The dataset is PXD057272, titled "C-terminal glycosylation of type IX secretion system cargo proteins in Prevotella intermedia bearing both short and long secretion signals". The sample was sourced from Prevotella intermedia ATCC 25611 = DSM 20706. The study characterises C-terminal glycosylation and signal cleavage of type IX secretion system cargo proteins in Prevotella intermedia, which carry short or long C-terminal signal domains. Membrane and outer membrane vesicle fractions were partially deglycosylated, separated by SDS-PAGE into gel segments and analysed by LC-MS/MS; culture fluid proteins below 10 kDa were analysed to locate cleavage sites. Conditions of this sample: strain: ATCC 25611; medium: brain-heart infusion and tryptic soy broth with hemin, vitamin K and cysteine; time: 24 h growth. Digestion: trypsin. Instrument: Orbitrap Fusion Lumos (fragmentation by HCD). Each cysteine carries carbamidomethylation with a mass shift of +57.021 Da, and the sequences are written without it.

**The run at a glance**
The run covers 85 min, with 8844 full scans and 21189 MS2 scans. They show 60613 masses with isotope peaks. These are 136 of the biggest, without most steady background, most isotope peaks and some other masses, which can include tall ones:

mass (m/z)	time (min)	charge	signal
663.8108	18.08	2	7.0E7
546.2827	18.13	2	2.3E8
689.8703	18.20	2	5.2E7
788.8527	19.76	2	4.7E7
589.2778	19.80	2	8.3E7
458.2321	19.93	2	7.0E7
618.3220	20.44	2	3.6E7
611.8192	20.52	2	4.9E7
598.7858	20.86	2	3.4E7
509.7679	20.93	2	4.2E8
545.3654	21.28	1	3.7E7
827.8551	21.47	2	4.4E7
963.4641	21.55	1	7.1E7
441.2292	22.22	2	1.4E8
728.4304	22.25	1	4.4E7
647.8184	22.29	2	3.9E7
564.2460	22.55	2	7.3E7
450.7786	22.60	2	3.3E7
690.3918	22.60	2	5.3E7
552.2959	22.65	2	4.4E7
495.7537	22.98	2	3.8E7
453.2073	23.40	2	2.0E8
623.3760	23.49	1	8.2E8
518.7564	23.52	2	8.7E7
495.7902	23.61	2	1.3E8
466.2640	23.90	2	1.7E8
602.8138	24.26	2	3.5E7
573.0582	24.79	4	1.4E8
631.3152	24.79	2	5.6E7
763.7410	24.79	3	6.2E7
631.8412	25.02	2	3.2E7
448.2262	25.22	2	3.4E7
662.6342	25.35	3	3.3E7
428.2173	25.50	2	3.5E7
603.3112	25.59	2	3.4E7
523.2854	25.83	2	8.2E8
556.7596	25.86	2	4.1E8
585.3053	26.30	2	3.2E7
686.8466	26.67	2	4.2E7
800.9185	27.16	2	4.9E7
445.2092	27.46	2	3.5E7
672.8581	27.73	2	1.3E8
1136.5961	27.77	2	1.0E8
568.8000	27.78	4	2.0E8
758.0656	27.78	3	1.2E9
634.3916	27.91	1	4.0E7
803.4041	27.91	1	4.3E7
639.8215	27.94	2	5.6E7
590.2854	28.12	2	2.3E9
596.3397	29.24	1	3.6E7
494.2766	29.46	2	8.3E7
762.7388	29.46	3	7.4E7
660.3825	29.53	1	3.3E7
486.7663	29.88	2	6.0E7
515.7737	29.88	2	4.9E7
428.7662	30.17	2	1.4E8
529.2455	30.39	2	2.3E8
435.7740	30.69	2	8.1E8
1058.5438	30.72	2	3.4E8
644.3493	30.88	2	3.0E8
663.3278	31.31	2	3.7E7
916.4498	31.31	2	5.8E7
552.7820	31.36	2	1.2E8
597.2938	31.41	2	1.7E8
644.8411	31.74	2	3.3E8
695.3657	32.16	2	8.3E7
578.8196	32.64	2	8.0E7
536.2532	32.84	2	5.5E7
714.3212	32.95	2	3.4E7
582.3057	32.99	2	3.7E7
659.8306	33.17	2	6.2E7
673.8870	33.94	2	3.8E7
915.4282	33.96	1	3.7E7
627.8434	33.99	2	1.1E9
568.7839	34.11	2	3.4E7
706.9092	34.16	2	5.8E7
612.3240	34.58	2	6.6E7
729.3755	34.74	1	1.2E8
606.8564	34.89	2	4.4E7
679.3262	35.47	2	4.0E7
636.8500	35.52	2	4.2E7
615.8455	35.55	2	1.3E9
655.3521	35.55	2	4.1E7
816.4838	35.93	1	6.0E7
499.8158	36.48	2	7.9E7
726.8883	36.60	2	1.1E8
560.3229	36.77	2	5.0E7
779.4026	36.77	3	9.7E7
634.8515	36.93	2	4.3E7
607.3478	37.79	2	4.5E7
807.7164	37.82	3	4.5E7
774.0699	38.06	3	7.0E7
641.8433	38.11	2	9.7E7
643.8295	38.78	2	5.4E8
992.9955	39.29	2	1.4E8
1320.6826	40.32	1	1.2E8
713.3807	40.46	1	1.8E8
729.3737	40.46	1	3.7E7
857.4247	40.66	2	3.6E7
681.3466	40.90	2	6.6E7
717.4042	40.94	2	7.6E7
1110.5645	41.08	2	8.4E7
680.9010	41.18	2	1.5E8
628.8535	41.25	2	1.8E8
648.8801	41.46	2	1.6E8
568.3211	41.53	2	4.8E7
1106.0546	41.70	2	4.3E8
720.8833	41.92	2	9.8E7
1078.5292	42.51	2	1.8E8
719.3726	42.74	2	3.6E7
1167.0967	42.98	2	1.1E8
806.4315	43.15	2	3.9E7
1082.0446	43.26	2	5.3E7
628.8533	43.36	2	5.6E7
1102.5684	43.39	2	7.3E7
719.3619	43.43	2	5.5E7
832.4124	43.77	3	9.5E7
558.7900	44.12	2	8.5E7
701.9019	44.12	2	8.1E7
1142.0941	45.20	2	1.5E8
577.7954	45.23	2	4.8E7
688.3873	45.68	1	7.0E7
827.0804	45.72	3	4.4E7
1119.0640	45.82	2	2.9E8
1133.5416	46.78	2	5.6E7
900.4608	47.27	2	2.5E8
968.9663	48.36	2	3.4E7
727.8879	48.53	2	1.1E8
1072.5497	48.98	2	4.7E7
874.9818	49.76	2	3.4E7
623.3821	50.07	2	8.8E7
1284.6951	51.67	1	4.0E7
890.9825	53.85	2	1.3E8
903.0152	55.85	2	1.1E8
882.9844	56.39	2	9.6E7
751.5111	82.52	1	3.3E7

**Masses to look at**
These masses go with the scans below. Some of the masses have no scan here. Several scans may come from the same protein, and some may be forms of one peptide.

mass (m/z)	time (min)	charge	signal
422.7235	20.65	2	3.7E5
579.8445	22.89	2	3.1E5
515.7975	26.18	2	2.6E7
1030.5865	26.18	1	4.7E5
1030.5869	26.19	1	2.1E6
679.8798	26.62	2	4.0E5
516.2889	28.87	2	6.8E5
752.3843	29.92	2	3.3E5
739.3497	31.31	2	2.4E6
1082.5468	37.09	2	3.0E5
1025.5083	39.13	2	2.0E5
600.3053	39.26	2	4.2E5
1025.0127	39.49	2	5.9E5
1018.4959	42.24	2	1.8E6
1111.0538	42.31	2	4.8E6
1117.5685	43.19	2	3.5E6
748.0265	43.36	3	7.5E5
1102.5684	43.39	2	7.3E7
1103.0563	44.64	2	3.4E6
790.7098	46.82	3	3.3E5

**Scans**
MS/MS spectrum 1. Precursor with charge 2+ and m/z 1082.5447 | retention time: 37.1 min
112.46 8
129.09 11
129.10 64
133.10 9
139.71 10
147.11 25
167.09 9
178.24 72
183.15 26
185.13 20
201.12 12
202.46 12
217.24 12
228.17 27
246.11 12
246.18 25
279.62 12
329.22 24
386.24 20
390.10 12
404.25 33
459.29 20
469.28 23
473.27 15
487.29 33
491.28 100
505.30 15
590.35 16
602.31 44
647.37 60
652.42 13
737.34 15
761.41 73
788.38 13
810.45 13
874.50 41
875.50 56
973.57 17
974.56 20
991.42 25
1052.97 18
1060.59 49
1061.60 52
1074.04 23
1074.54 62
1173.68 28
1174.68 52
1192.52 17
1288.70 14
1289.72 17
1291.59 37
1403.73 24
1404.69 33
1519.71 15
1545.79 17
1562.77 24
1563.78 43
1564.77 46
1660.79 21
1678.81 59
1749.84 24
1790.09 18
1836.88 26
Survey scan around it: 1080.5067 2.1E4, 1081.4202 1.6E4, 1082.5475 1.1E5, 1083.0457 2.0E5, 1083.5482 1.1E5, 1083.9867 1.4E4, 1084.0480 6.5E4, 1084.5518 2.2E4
Annotated peaks: 129.10 = y1-H2O, 147.11 = y1, 201.12 = int VT, 228.17 = b2, 246.11 = int SGT, 246.18 = y2, 329.22 = b3, 386.24 = y4-H2O, 404.25 = y4, 459.29 = a5, 469.28 = b5-H2O, 473.27 = y5-H2O, 487.29 = b5, 491.28 = y5, 590.35 = y6, 602.31 = b6, 647.37 = y7, 761.41 = y8, 874.50 = y9, 973.57 = y10, 974.56 = y10 M+1, 991.42 = b9, 1060.59 = y11, 1061.60 = y11 M+1, 1074.04 = precursor-NH3++, 1173.68 = y12, 1288.70 = y13, 1562.77 = y15, 1563.78 = y15 M+1, 1564.77 = y15 M+2, 1660.79 = y16-NH3
Rank 1: KVTSAN(deam)CNDLSVINGVSGTVK
How sure: fairly high, 85%
Other contenders: KVTSANCN(deam)DLSVINGVSGTVK - very low, 15%
Protein: a variant or close relative of Peptidase (CTM53_10430, A0AAJ3VD57)

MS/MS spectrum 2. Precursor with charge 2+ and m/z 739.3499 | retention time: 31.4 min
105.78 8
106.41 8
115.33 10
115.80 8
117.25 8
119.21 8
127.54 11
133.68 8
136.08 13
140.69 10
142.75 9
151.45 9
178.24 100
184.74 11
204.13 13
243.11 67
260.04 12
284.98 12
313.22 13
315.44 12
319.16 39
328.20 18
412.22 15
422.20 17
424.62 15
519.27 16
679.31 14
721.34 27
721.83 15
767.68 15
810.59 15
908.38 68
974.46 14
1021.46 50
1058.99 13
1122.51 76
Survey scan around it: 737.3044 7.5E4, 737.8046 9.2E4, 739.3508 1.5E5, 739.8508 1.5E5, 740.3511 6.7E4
Annotated peaks: 204.13 = y2, 243.11 = b3, 319.16 = y3, 519.27 = y5, 679.31 = y6, 908.38 = y8, 1021.46 = y9, 1122.51 = y10
Rank 1: GANLTIDNCTVN(deam)GK
How sure: high, 99%
Protein: Peptidase (CTM53_10430, A0AAJ3VD57)

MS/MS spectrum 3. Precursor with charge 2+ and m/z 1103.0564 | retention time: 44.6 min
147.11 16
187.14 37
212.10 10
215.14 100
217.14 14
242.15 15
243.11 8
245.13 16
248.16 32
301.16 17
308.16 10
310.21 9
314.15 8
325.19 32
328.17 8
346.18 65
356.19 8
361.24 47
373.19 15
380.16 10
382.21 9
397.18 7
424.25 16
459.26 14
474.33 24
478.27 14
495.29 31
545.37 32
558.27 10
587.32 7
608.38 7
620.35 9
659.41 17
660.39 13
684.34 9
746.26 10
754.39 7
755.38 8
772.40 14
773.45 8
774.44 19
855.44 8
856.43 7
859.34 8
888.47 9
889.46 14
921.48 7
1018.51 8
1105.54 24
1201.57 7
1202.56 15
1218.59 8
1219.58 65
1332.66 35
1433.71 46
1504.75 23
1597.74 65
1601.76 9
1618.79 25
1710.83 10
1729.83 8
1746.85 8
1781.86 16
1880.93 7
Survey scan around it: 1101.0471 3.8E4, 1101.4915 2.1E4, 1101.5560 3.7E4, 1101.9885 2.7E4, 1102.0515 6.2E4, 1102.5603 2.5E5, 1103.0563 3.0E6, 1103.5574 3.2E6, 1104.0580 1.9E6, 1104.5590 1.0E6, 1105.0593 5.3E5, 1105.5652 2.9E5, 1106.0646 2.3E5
Annotated peaks: 147.11 = y1, 187.14 = a2, 215.14 = b2, 217.14 = int LM-CO, 242.15 = int LQ, 243.11 = int QN, 245.13 = int LM, 248.16 = y2, 314.15 = int QNA, 328.17 = b3-H2O, 346.18 = b3, 356.19 = int LQN, 361.24 = y3, 373.19 = int MLQ, 459.26 = b4, 474.33 = y4, 545.37 = y5, 587.32 = b5, 659.41 = y6, 684.34 = b6-NH3, 754.39 = b7-H2O, 755.38 = b7-NH3, 772.40 = b7, 774.44 = y7, 855.44 = b8-H2O, 856.43 = b8-NH3, 889.46 = y8, 1018.51 = y9, 1105.54 = y10, 1201.57 = y11-H2O, 1202.56 = y11-NH3, 1219.58 = y11, 1332.66 = y12, 1433.71 = y13, 1504.75 = y14, 1601.76 = y15-NH3, 1618.79 = y15, 1729.83 = y16-NH3, 1746.85 = y16
Rank 1: TLMLQNATINSEDN(deam)NAILTK
How sure: medium, 65%
Other contenders: TLMLQNATINSEDNN(deam)AILTK - very low, 35%
Protein: Peptidase (CTM53_10430, A0AAJ3VD57)

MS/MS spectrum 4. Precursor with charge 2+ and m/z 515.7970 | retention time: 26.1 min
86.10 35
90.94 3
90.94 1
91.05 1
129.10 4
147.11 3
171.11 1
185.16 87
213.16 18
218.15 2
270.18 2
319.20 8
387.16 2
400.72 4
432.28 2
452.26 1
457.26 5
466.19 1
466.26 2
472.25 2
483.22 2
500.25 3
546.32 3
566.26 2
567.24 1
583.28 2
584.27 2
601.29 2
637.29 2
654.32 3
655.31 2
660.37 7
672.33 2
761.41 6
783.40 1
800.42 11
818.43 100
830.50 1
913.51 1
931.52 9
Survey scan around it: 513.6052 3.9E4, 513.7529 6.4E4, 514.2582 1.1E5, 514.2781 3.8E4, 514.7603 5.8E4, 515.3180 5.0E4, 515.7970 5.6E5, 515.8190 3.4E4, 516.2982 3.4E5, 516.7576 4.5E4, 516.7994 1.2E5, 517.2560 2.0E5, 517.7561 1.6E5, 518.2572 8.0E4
Annotated peaks: 86.10 = L/I immonium, 129.10 = y1-H2O, 147.11 = y1, 171.11 = int IG, 185.16 = a2, 213.16 = b2, 218.15 = y2, 270.18 = b3, 319.20 = y3, 387.16 = int GTNN, 400.72 = y8-H2O++, 432.28 = y4, 457.26 = y9-H2O++, 466.26 = y9++, 546.32 = y5, 660.37 = y6, 761.41 = y7, 800.42 = y8-H2O, 818.43 = y8, 913.51 = y9-H2O, 931.52 = y9
Rank 1: VIGTNNLTAK
How sure: high, 99%
Protein: Peptidase (CTM53_10430, A0AAJ3VD57)

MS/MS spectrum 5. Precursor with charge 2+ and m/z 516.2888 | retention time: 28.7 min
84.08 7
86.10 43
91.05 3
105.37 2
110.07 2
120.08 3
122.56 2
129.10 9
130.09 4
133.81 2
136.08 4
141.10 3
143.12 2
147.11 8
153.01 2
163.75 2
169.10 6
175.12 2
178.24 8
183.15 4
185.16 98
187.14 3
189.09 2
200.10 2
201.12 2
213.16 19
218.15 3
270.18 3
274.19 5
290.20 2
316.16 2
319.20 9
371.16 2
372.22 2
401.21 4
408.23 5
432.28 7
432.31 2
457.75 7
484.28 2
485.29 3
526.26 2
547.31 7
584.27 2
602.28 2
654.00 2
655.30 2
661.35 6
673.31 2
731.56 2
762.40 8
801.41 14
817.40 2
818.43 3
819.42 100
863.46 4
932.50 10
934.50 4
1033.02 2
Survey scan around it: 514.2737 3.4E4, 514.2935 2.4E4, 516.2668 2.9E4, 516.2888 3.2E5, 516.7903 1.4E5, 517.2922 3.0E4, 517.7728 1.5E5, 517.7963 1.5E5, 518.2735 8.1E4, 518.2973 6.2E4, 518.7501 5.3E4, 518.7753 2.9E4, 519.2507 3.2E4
Against scan 4, this peptide measures about 0.98 Da heavier. Recurring here: scan 4's b2, b3, y1, y2, y3 and y4. Moved by the same mass: scan 4's y5 to 547.31, y6 to 661.35, y7 to 762.40, y8 to 819.42, y9 to 932.50.
Annotated peaks: 84.08 = K-NH3 immonium, 86.10 = L/I immonium, 129.10 = y1-H2O, 130.09 = y1-NH3, 147.11 = y1, 185.16 = a2, 201.12 = y2-NH3, 213.16 = b2, 218.15 = y2, 270.18 = b3, 319.20 = y3, 401.21 = y8-H2O++, 432.28 = y4, 457.75 = y9-H2O++, 547.31 = y5, 661.35 = y6, 762.40 = y7, 801.41 = y8-H2O, 819.42 = y8, 932.50 = y9
Rank 1: VIGTNN(deam)LTAK
How sure: fairly high, 95%
Protein: Peptidase (CTM53_10430, A0AAJ3VD57)

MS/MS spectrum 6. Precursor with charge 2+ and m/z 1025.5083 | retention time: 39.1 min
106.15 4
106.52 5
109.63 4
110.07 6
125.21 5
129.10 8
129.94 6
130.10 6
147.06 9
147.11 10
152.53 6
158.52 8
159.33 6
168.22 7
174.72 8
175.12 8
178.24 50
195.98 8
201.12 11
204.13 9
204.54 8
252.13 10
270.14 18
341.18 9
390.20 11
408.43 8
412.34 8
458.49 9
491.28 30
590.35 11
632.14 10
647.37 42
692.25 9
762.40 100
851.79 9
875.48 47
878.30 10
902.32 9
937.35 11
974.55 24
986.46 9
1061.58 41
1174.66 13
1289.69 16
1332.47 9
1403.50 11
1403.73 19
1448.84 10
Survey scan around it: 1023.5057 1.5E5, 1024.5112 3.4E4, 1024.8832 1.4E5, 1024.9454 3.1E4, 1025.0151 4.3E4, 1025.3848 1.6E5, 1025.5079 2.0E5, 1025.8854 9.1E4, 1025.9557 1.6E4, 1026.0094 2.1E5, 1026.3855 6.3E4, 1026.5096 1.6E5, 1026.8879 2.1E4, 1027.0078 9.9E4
Annotated peaks: 129.10 = y1-H2O, 147.11 = y1, 201.12 = b2, 491.28 = y5, 590.35 = y6, 647.37 = y7, 762.40 = y8, 875.48 = y9, 974.55 = y10, 1061.58 = y11, 1174.66 = y12, 1289.69 = y13, 1403.73 = y14
Rank 1: VTATNCNDLSVIN(deam)GVSGTVK
How sure: high, 99%
Protein: a variant or close relative of Peptidase (CTM53_10430, A0AAJ3VD57)

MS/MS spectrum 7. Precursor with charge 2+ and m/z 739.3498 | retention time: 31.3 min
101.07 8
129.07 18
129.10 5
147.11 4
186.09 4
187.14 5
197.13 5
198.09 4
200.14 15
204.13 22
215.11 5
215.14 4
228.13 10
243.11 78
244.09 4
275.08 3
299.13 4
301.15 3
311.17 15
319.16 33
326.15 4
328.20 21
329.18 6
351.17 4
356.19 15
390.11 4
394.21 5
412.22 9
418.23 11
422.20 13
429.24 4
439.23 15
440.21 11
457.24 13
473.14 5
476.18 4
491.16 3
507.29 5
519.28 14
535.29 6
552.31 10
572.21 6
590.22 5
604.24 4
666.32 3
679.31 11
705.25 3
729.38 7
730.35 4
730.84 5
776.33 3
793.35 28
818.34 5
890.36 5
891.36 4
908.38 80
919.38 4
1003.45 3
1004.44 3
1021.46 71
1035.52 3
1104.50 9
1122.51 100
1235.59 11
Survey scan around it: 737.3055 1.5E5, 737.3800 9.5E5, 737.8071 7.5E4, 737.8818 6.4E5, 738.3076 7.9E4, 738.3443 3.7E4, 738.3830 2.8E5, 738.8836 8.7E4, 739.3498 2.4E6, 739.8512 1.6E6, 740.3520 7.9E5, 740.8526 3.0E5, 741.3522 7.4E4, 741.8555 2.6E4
Annotated peaks: 101.07 = a2, 129.07 = b2, 129.10 = y1-H2O, 147.11 = y1, 204.13 = y2, 244.09 = b3, 301.15 = y3-NH3, 440.21 = b5-H2O, 666.32 = y12-H2O++, 730.35 = precursor-H2O++, 730.84 = precursor-NH3++, 890.36 = y8-NH3, 1003.45 = y9-NH3, 1104.50 = y10-NH3
Rank 1: GADLTIDNCTVNGK
How sure: medium, 80%
Other contenders: GADLTINDCTVNGK - very low, 10%
Protein: Peptidase (CTM53_10430, A0AAJ3VD57) (or a close relative), if the peptide is right

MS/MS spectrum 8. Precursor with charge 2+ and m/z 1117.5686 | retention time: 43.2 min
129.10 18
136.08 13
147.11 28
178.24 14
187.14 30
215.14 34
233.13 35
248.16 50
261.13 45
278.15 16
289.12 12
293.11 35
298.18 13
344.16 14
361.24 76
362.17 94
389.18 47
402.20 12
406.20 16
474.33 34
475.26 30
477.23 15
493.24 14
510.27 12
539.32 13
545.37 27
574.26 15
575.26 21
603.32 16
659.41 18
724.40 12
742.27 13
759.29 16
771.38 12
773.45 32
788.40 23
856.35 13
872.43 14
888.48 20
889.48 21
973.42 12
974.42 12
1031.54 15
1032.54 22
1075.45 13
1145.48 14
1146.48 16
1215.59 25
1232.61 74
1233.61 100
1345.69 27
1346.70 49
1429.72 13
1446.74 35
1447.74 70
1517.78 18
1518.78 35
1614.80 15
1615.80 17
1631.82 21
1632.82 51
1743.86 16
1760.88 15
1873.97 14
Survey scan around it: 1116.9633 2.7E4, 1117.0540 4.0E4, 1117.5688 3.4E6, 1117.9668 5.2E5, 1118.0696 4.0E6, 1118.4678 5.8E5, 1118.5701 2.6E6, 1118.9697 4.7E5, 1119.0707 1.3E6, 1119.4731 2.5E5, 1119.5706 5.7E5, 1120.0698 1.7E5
Annotated peaks: 129.10 = y1-H2O, 147.11 = y1, 187.14 = a2, 215.14 = b2, 233.13 = int LM(ox)-CO, 248.16 = y2, 261.13 = int LM(ox), 298.18 = b3-CH4SO, 344.16 = b3-H2O, 361.24 = y3, 362.17 = b3, 389.18 = int M(ox)LQ, 474.33 = y4, 475.26 = b4, 539.32 = b5-CH4SO, 545.37 = y5, 603.32 = b5, 659.41 = y6, 724.40 = b7-CH4SO, 773.45 = y7, 788.40 = b7, 888.48 = y8, 889.48 = y8 M+1, 1031.54 = y9, 1215.59 = y11-NH3, 1232.61 = y11, 1233.61 = y11 M+1, 1345.69 = y12, 1429.72 = y13-NH3, 1446.74 = y13, 1517.78 = y14, 1614.80 = y15-NH3, 1615.80 = y15-NH3 M+1, 1631.82 = y15
Rank 1: TLM(ox)LQNATINSE(me)DNNAILTK
How sure: fairly high, 90%
Protein: Peptidase (CTM53_10430, A0AAJ3VD57)

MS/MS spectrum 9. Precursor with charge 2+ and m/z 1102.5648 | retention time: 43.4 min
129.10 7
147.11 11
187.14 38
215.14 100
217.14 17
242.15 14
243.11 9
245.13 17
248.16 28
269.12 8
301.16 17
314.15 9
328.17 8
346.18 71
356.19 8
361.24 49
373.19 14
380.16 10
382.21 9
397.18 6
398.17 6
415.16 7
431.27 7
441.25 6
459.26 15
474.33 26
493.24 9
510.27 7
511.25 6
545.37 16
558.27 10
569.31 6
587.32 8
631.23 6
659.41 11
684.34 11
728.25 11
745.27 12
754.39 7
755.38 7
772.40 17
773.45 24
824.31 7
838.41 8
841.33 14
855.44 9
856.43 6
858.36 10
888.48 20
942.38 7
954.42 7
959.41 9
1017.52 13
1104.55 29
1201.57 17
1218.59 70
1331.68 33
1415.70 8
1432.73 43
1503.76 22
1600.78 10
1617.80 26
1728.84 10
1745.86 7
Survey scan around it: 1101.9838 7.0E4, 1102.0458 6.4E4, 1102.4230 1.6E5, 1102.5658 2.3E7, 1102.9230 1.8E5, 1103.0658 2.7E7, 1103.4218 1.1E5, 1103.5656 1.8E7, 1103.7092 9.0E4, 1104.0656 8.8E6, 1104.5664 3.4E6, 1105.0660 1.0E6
Against scan 8, this peptide measures about 30.01 Da lighter. Shared peaks include scan 8's y1, y2, y3, y4, y5, y6, y7 and y8.
Annotated peaks: 129.10 = y1-H2O, 147.11 = y1, 187.14 = a2, 215.14 = b2, 217.14 = int LM-CO, 242.15 = int LQ, 243.11 = int QN, 245.13 = int LM, 248.16 = y2, 314.15 = int QNA, 328.17 = b3-H2O, 346.18 = b3, 356.19 = int LQN, 361.24 = y3, 373.19 = int MLQ, 415.16 = int DNNA, 431.27 = a4, 441.25 = b4-H2O, 459.26 = b4, 474.33 = y4, 545.37 = y5, 569.31 = b5-H2O, 587.32 = b5, 659.41 = y6, 684.34 = b6-NH3, 754.39 = b7-H2O, 755.38 = b7-NH3, 772.40 = b7, 773.45 = y7, 855.44 = b8-H2O, 856.43 = b8-NH3, 888.48 = y8, 1017.52 = y9, 1104.55 = y10, 1201.57 = y11-NH3, 1218.59 = y11, 1331.68 = y12, 1415.70 = y13-NH3, 1432.73 = y13, 1503.76 = y14, 1600.78 = y15-NH3, 1617.80 = y15, 1728.84 = y16-NH3, 1745.86 = y16
Rank 1: TLMLQNATINSEDNNAILTK
How sure: high, 99%
Protein: Peptidase (CTM53_10430, A0AAJ3VD57)

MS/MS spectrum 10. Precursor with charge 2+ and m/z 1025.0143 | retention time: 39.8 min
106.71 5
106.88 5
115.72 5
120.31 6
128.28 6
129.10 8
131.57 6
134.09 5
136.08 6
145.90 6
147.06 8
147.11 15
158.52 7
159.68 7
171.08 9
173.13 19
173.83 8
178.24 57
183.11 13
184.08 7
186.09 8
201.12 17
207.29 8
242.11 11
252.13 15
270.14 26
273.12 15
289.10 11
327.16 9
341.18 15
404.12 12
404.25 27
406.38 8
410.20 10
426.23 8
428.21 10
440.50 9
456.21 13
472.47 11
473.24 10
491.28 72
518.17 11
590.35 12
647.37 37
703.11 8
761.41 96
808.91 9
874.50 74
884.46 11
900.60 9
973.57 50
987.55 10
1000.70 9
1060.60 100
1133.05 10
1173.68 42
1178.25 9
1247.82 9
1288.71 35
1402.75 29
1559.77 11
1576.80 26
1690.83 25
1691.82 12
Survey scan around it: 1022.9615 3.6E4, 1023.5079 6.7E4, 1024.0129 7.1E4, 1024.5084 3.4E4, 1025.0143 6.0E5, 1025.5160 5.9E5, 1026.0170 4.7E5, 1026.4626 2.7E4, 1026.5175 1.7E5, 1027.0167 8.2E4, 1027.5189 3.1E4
Relative to scan 6, the neutral mass is about 0.99 Da lighter. Recurring here: that scan's b2, y1, y5, y6 and y7. Shifted by that mass: scan 6's y8 to 761.41, y9 to 874.50, y10 to 973.57, y11 to 1060.60, y12 to 1173.68.
Annotated peaks: 129.10 = y1-H2O, 147.11 = y1, 173.13 = a2, 183.11 = b2-H2O, 201.12 = b2, 404.25 = y4, 491.28 = y5, 590.35 = y6, 647.37 = y7, 761.41 = y8, 874.50 = y9, 973.57 = y10, 1060.60 = y11, 1173.68 = y12, 1288.71 = y13, 1402.75 = y14
Rank 1: VTATNCNDLSVINGVSGTVK
How sure: high, 99%
Protein: a variant or close relative of Peptidase (CTM53_10430, A0AAJ3VD57)

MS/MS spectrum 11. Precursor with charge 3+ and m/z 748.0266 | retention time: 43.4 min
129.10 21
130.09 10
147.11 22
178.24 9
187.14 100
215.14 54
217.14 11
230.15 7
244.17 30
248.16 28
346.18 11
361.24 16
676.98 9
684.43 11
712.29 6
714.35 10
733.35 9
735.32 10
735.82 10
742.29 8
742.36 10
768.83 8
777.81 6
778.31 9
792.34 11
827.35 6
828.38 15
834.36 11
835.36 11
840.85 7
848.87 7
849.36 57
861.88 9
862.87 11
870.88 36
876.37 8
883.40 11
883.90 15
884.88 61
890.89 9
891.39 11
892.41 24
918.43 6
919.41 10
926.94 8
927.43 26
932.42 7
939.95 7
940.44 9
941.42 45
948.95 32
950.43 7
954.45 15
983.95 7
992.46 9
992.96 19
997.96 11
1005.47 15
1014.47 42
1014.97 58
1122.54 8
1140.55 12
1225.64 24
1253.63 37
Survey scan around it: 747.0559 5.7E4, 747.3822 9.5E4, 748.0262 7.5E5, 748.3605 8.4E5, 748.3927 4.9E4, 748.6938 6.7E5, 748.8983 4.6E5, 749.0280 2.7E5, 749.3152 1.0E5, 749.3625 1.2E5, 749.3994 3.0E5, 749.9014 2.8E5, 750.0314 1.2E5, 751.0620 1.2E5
Annotated peaks: 129.10 = y1-H2O, 130.09 = y1-NH3, 147.11 = y1, 187.14 = a2, 215.14 = b2, 230.15 = y2-H2O, 248.16 = y2, 346.18 = b3, 361.24 = y3, 714.35 = y19+++, 742.36 = precursor-NH3+++, 828.38 = y15++, 883.40 = y16-H2O++, 883.90 = y16-NH3++, 892.41 = y16++, 939.95 = y17-H2O++, 940.44 = y17-NH3++, 948.95 = y17++, 1005.47 = y18-H2O++, 1014.47 = y18++, 1014.97 = y18++ M+1
Rank 1: TLMLQNATINSEDNNAILTK with a calcium ion in place of two protons (+37.947 Da) (unlocalised)
How sure: low, 40%
Other contenders: something unlisted - low, 60%
Protein: Peptidase (CTM53_10430, A0AAJ3VD57), if the peptide is right

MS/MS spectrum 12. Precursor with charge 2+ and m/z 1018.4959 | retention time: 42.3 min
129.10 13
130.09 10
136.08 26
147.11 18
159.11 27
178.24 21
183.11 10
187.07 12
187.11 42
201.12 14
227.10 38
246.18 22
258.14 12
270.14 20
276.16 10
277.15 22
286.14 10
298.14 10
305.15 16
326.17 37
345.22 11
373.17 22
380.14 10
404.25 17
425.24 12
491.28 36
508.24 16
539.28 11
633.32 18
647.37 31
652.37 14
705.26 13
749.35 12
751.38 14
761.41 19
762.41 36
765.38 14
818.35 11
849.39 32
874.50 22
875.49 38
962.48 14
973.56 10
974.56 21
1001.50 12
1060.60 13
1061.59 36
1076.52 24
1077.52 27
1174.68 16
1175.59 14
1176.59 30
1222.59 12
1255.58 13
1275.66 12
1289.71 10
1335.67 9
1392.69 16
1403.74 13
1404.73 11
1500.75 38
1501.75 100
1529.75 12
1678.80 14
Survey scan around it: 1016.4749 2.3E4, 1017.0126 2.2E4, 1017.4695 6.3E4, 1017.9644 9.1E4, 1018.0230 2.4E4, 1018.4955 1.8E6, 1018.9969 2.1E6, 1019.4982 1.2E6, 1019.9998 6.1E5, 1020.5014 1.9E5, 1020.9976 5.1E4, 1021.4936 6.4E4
Annotated peaks: 129.10 = y1-H2O, 130.09 = y1-NH3, 147.11 = y1, 183.11 = b2-H2O, 201.12 = b2, 246.18 = y2, 258.14 = int GTV, 270.14 = b3-H2O, 286.14 = int IDG, 404.25 = y4, 491.28 = y5, 647.37 = y7, 762.41 = y8, 875.49 = y9, 974.56 = y10, 1061.59 = y11, 1174.68 = y12, 1289.71 = y13, 1403.74 = y14
Rank 1: VTSANCNDLSVIDGVSGTVK
How sure: low, 60%
Other contenders: VTSANCNDLSVIN(deam)GVSGTVK - very low, 30%
Protein: Peptidase (CTM58_10955, A0A2M8TQN0), if the peptide is right

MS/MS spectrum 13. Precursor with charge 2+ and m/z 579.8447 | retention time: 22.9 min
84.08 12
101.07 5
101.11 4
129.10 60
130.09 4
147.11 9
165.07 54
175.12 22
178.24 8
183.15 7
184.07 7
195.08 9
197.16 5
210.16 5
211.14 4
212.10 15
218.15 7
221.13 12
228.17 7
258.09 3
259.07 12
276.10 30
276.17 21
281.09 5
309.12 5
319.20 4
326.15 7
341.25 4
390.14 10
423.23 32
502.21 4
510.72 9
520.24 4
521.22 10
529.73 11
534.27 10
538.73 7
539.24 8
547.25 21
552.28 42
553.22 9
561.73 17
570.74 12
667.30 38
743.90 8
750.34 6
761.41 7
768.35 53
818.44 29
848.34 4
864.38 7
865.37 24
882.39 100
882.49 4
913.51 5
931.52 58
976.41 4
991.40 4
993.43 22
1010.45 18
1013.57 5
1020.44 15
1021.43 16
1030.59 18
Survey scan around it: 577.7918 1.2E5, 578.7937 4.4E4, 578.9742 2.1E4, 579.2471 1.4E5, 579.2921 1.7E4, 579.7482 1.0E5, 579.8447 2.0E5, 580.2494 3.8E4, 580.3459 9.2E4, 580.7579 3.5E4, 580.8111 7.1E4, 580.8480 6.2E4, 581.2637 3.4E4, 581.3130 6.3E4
Relative to scan 4, this peptide measures about 128.10 Da heavier. Shared peaks include that scan's y1, y2, y3, y7, y8 and y9. Moved by the same mass: that scan's b2 to 341.25 (b3 here).
Annotated peaks: 84.08 = K-NH3 immonium, 101.11 = a1, 129.10 = y1-H2O, 130.09 = y1-NH3, 147.11 = y1, 210.16 = b2-H2O, 211.14 = b2-NH3, 218.15 = y2, 228.17 = b2, 319.20 = y3, 341.25 = b3, 761.41 = y7, 818.44 = y8, 913.51 = y9-H2O, 931.52 = y9, 1030.59 = y10
Rank 1: KVIGTNNLTAK
How sure: high, 99%
Protein: Peptidase (CTM53_10430, A0AAJ3VD57)

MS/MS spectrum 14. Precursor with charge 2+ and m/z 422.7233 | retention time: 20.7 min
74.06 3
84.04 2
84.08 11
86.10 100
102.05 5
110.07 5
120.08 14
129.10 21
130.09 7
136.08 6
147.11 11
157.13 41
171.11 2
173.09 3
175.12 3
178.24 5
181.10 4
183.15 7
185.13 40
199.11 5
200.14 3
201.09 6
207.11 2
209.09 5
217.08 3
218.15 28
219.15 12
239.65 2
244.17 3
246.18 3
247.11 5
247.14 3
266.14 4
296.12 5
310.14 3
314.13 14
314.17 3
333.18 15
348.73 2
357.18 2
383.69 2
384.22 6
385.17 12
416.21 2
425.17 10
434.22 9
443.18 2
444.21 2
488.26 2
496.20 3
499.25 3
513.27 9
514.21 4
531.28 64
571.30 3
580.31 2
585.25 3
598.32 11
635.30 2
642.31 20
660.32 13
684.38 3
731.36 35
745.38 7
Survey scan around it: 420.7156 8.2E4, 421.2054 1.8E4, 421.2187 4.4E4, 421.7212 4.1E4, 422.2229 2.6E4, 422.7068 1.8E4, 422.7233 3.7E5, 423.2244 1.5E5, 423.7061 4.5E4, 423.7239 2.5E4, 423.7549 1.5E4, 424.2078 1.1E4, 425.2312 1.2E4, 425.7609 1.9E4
Annotated peaks: 74.06 = T immonium, 84.08 = K-NH3 immonium, 86.10 = L/I immonium, 129.10 = y1-H2O, 130.09 = y1-NH3, 147.11 = y1, 157.13 = a2, 171.11 = int PT-CO, 173.09 = int AQ(deam)-CO, 181.10 = int PT-H2O, 185.13 = b2, 199.11 = int PT, 200.14 = y2-H2O, 201.09 = int AQ(deam), 217.08 = int TD, 218.15 = y2, 266.14 = y5++, 296.12 = int PTD-H2O, 314.13 = int PTD, 314.17 = b3, 333.18 = y3, 357.18 = y7-H2O++, 385.17 = int PTDA, 416.21 = y4-H2O, 434.22 = y4, 443.18 = int Q(deam)PTD, 513.27 = y5-H2O, 531.28 = y5, 642.31 = y6-H2O, 660.32 = y6, 731.36 = y7
Rank 1: IAQ(deam)PTDAK
How sure: high, 99%
Protein: Peptidase (CTM53_10430, A0AAJ3VD57)

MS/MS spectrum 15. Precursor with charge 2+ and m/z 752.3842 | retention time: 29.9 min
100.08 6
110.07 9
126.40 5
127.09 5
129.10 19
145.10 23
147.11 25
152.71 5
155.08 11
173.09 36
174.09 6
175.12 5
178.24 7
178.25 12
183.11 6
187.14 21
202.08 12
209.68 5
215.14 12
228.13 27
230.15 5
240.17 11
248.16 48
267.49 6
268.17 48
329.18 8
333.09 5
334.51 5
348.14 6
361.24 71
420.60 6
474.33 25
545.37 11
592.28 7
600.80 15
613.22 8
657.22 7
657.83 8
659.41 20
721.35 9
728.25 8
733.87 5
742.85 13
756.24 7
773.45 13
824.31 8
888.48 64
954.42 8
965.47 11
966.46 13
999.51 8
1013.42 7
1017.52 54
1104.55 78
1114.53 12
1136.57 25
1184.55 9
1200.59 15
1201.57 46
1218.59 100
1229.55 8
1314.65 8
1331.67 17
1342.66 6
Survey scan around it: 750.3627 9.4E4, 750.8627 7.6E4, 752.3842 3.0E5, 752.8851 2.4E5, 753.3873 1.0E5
Relative to scan 9, this peptide measures about 700.36 Da lighter. The peaks in common include that scan's y5, y6, y7, y8, y9, y10, y11 and y12.
Annotated peaks: 129.10 = y1-H2O, 145.10 = a2, 147.11 = y1, 155.08 = b2-H2O, 173.09 = b2, 174.09 = int NS-CO, 187.14 = int TI-CO, 202.08 = int NS, 215.14 = int TI, 228.13 = int IN, 230.15 = y2-H2O, 248.16 = y2, 268.17 = b3-H2O, 329.18 = int TIN, 361.24 = y3, 474.33 = y4, 545.37 = y5, 600.80 = y11-H2O++, 657.83 = y12-NH3++, 659.41 = y6, 773.45 = y7, 888.48 = y8, 999.51 = y9-H2O, 1013.42 = b10-NH3, 1017.52 = y9, 1104.55 = y10, 1200.59 = y11-H2O, 1201.57 = y11-NH3, 1218.59 = y11, 1314.65 = y12-NH3, 1331.67 = y12
Rank 1: ATINSEDNNAILTK
How sure: high, 99%
Protein: Peptidase (CTM53_10430, A0AAJ3VD57)

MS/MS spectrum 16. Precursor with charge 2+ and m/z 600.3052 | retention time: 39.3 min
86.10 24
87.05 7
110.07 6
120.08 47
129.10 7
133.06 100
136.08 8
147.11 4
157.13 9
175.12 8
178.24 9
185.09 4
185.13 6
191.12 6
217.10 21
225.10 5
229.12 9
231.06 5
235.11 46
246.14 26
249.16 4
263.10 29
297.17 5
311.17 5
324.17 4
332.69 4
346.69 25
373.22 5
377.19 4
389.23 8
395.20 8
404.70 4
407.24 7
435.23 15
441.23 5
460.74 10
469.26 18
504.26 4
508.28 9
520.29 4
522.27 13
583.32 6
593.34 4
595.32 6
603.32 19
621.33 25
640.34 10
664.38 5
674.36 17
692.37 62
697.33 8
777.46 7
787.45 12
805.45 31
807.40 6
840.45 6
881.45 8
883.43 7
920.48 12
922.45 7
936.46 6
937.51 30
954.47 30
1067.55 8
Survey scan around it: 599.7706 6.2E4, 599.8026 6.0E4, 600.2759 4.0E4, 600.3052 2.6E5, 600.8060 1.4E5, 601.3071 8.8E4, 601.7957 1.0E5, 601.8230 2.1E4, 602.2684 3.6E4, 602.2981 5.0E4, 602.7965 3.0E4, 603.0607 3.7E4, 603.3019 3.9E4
Annotated peaks: 86.10 = L/I immonium, 87.05 = N immonium, 110.07 = H immonium, 120.08 = F immonium, 133.06 = y1, 157.13 = int AL-CO, 185.09 = int PS, 185.13 = int AL, 225.10 = int HS, 229.12 = y2-NH3, 235.11 = a2, 246.14 = y2, 263.10 = b2, 324.17 = int HSV, 395.20 = int HSVA, 435.23 = int PSIH, 460.74 = y9-NH3++, 469.26 = y9++, 522.27 = int PSIHS, 621.33 = int PSIHSV, 640.34 = y6, 697.33 = b6, 840.45 = y8, 883.43 = b8, 920.48 = y9-NH3, 936.46 = b9-H2O, 937.51 = y9, 954.47 = b9, 1067.55 = b10
Rank 1: FDPSIHSVALN
How sure: high, 99%
Protein: Peptidase (CTM53_10430, A0AAJ3VD57)

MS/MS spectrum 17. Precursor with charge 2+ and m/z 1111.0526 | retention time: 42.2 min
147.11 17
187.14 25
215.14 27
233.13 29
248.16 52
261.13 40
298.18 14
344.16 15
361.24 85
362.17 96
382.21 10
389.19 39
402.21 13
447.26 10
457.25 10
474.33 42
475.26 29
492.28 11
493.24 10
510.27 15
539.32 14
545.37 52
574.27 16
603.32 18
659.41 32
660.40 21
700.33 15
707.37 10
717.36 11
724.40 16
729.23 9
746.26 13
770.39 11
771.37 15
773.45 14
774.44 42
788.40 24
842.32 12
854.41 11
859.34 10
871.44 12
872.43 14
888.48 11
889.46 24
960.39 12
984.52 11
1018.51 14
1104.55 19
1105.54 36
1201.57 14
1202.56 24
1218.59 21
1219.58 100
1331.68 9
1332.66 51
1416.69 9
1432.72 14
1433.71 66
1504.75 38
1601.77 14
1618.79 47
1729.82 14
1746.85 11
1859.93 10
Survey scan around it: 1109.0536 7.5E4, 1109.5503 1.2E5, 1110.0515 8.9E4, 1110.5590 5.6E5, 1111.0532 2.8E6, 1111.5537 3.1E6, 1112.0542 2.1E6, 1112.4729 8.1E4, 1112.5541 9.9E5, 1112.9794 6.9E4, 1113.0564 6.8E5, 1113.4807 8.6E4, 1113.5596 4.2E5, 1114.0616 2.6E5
Annotated peaks: 147.11 = y1, 187.14 = a2, 215.14 = b2, 233.13 = int LM(ox)-CO, 248.16 = y2, 261.13 = int LM(ox), 298.18 = b3-CH4SO, 344.16 = b3-H2O, 361.24 = y3, 362.17 = b3, 389.19 = int M(ox)LQ, 447.26 = a4, 457.25 = b4-H2O, 474.33 = y4, 475.26 = b4, 539.32 = b5-CH4SO, 545.37 = y5, 603.32 = b5, 659.41 = y6, 700.33 = b6-NH3, 717.36 = b6, 724.40 = b7-CH4SO, 770.39 = b7-H2O, 771.37 = b7-NH3, 774.44 = y7, 788.40 = b7, 871.44 = b8-H2O, 872.43 = b8-NH3, 984.52 = b9-H2O, 1018.51 = y9, 1105.54 = y10, 1201.57 = y11-H2O, 1202.56 = y11-NH3, 1219.58 = y11, 1416.69 = y13-NH3, 1433.71 = y13, 1504.75 = y14, 1601.77 = y15-NH3, 1618.79 = y15, 1729.82 = y16-NH3, 1746.85 = y16, 1859.93 = y17
Rank 1: TLM(ox)LQNATINSEDN(deam)NAILTK
How sure: low, 45%
Other contenders: TLM(ox)LQNATINSEDNN(deam)AILTK - low, 40%; TLM(ox)LQNATIN(deam)SEDNNAILTK - very low, 5%
Protein: Peptidase (CTM53_10430, A0AAJ3VD57)

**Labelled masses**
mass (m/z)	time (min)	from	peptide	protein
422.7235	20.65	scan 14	IAQ(deam)PTDAK	Peptidase (A0AAJ3VD57)
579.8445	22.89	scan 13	KVIGTNNLTAK	Peptidase (A0AAJ3VD57)
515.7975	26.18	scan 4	VIGTNNLTAK	Peptidase (A0AAJ3VD57)
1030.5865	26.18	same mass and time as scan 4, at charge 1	VIGTNNLTAK	Peptidase (A0AAJ3VD57)
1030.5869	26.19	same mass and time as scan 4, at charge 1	VIGTNNLTAK	Peptidase (A0AAJ3VD57)
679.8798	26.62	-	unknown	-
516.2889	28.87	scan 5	VIGTNN(deam)LTAK	Peptidase (A0AAJ3VD57)
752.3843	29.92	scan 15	ATINSEDNNAILTK	Peptidase (A0AAJ3VD57)
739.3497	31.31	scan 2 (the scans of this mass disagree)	GANLTIDNCTVN(deam)GK	Peptidase (A0AAJ3VD57)
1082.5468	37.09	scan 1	KVTSAN(deam)CNDLSVINGVSGTVK (site uncertain)	a variant or close relative of Peptidase (A0AAJ3VD57)
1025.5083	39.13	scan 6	VTATNCNDLSVIN(deam)GVSGTVK	a variant or close relative of Peptidase (A0AAJ3VD57)
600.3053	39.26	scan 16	FDPSIHSVALN	Peptidase (A0AAJ3VD57)
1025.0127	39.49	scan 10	VTATNCNDLSVINGVSGTVK	a variant or close relative of Peptidase (A0AAJ3VD57)
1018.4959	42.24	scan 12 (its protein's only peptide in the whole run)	VTSANCNDLSVIDGVSGTVK (uncertain)	Peptidase (A0A2M8TQN0), if the peptide is right (rests on one peptide)
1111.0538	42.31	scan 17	TLM(ox)LQNATINSEDN(deam)NAILTK (site uncertain)	Peptidase (A0AAJ3VD57)
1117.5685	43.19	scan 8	TLM(ox)LQNATINSE(me)DNNAILTK	Peptidase (A0AAJ3VD57)
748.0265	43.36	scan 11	TLMLQNATINSEDNNAILTK with a calcium ion in place of two protons (+37.947 Da); the site is not settled (only a guess)	Peptidase (A0AAJ3VD57), if the peptide is right
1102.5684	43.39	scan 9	TLMLQNATINSEDNNAILTK	Peptidase (A0AAJ3VD57)
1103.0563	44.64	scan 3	TLMLQNATINSEDN(deam)NAILTK (site uncertain)	Peptidase (A0AAJ3VD57)
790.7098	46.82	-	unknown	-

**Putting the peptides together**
- Scans 1, 2, 3, 4, 5, 6, 8, 9, 10, 13, 14, 15, 16 and 17: 9 peptides of Peptidase (CTM53_10430, A0AAJ3VD57) or of its close relatives. Scans 7 and 11 may belong here too.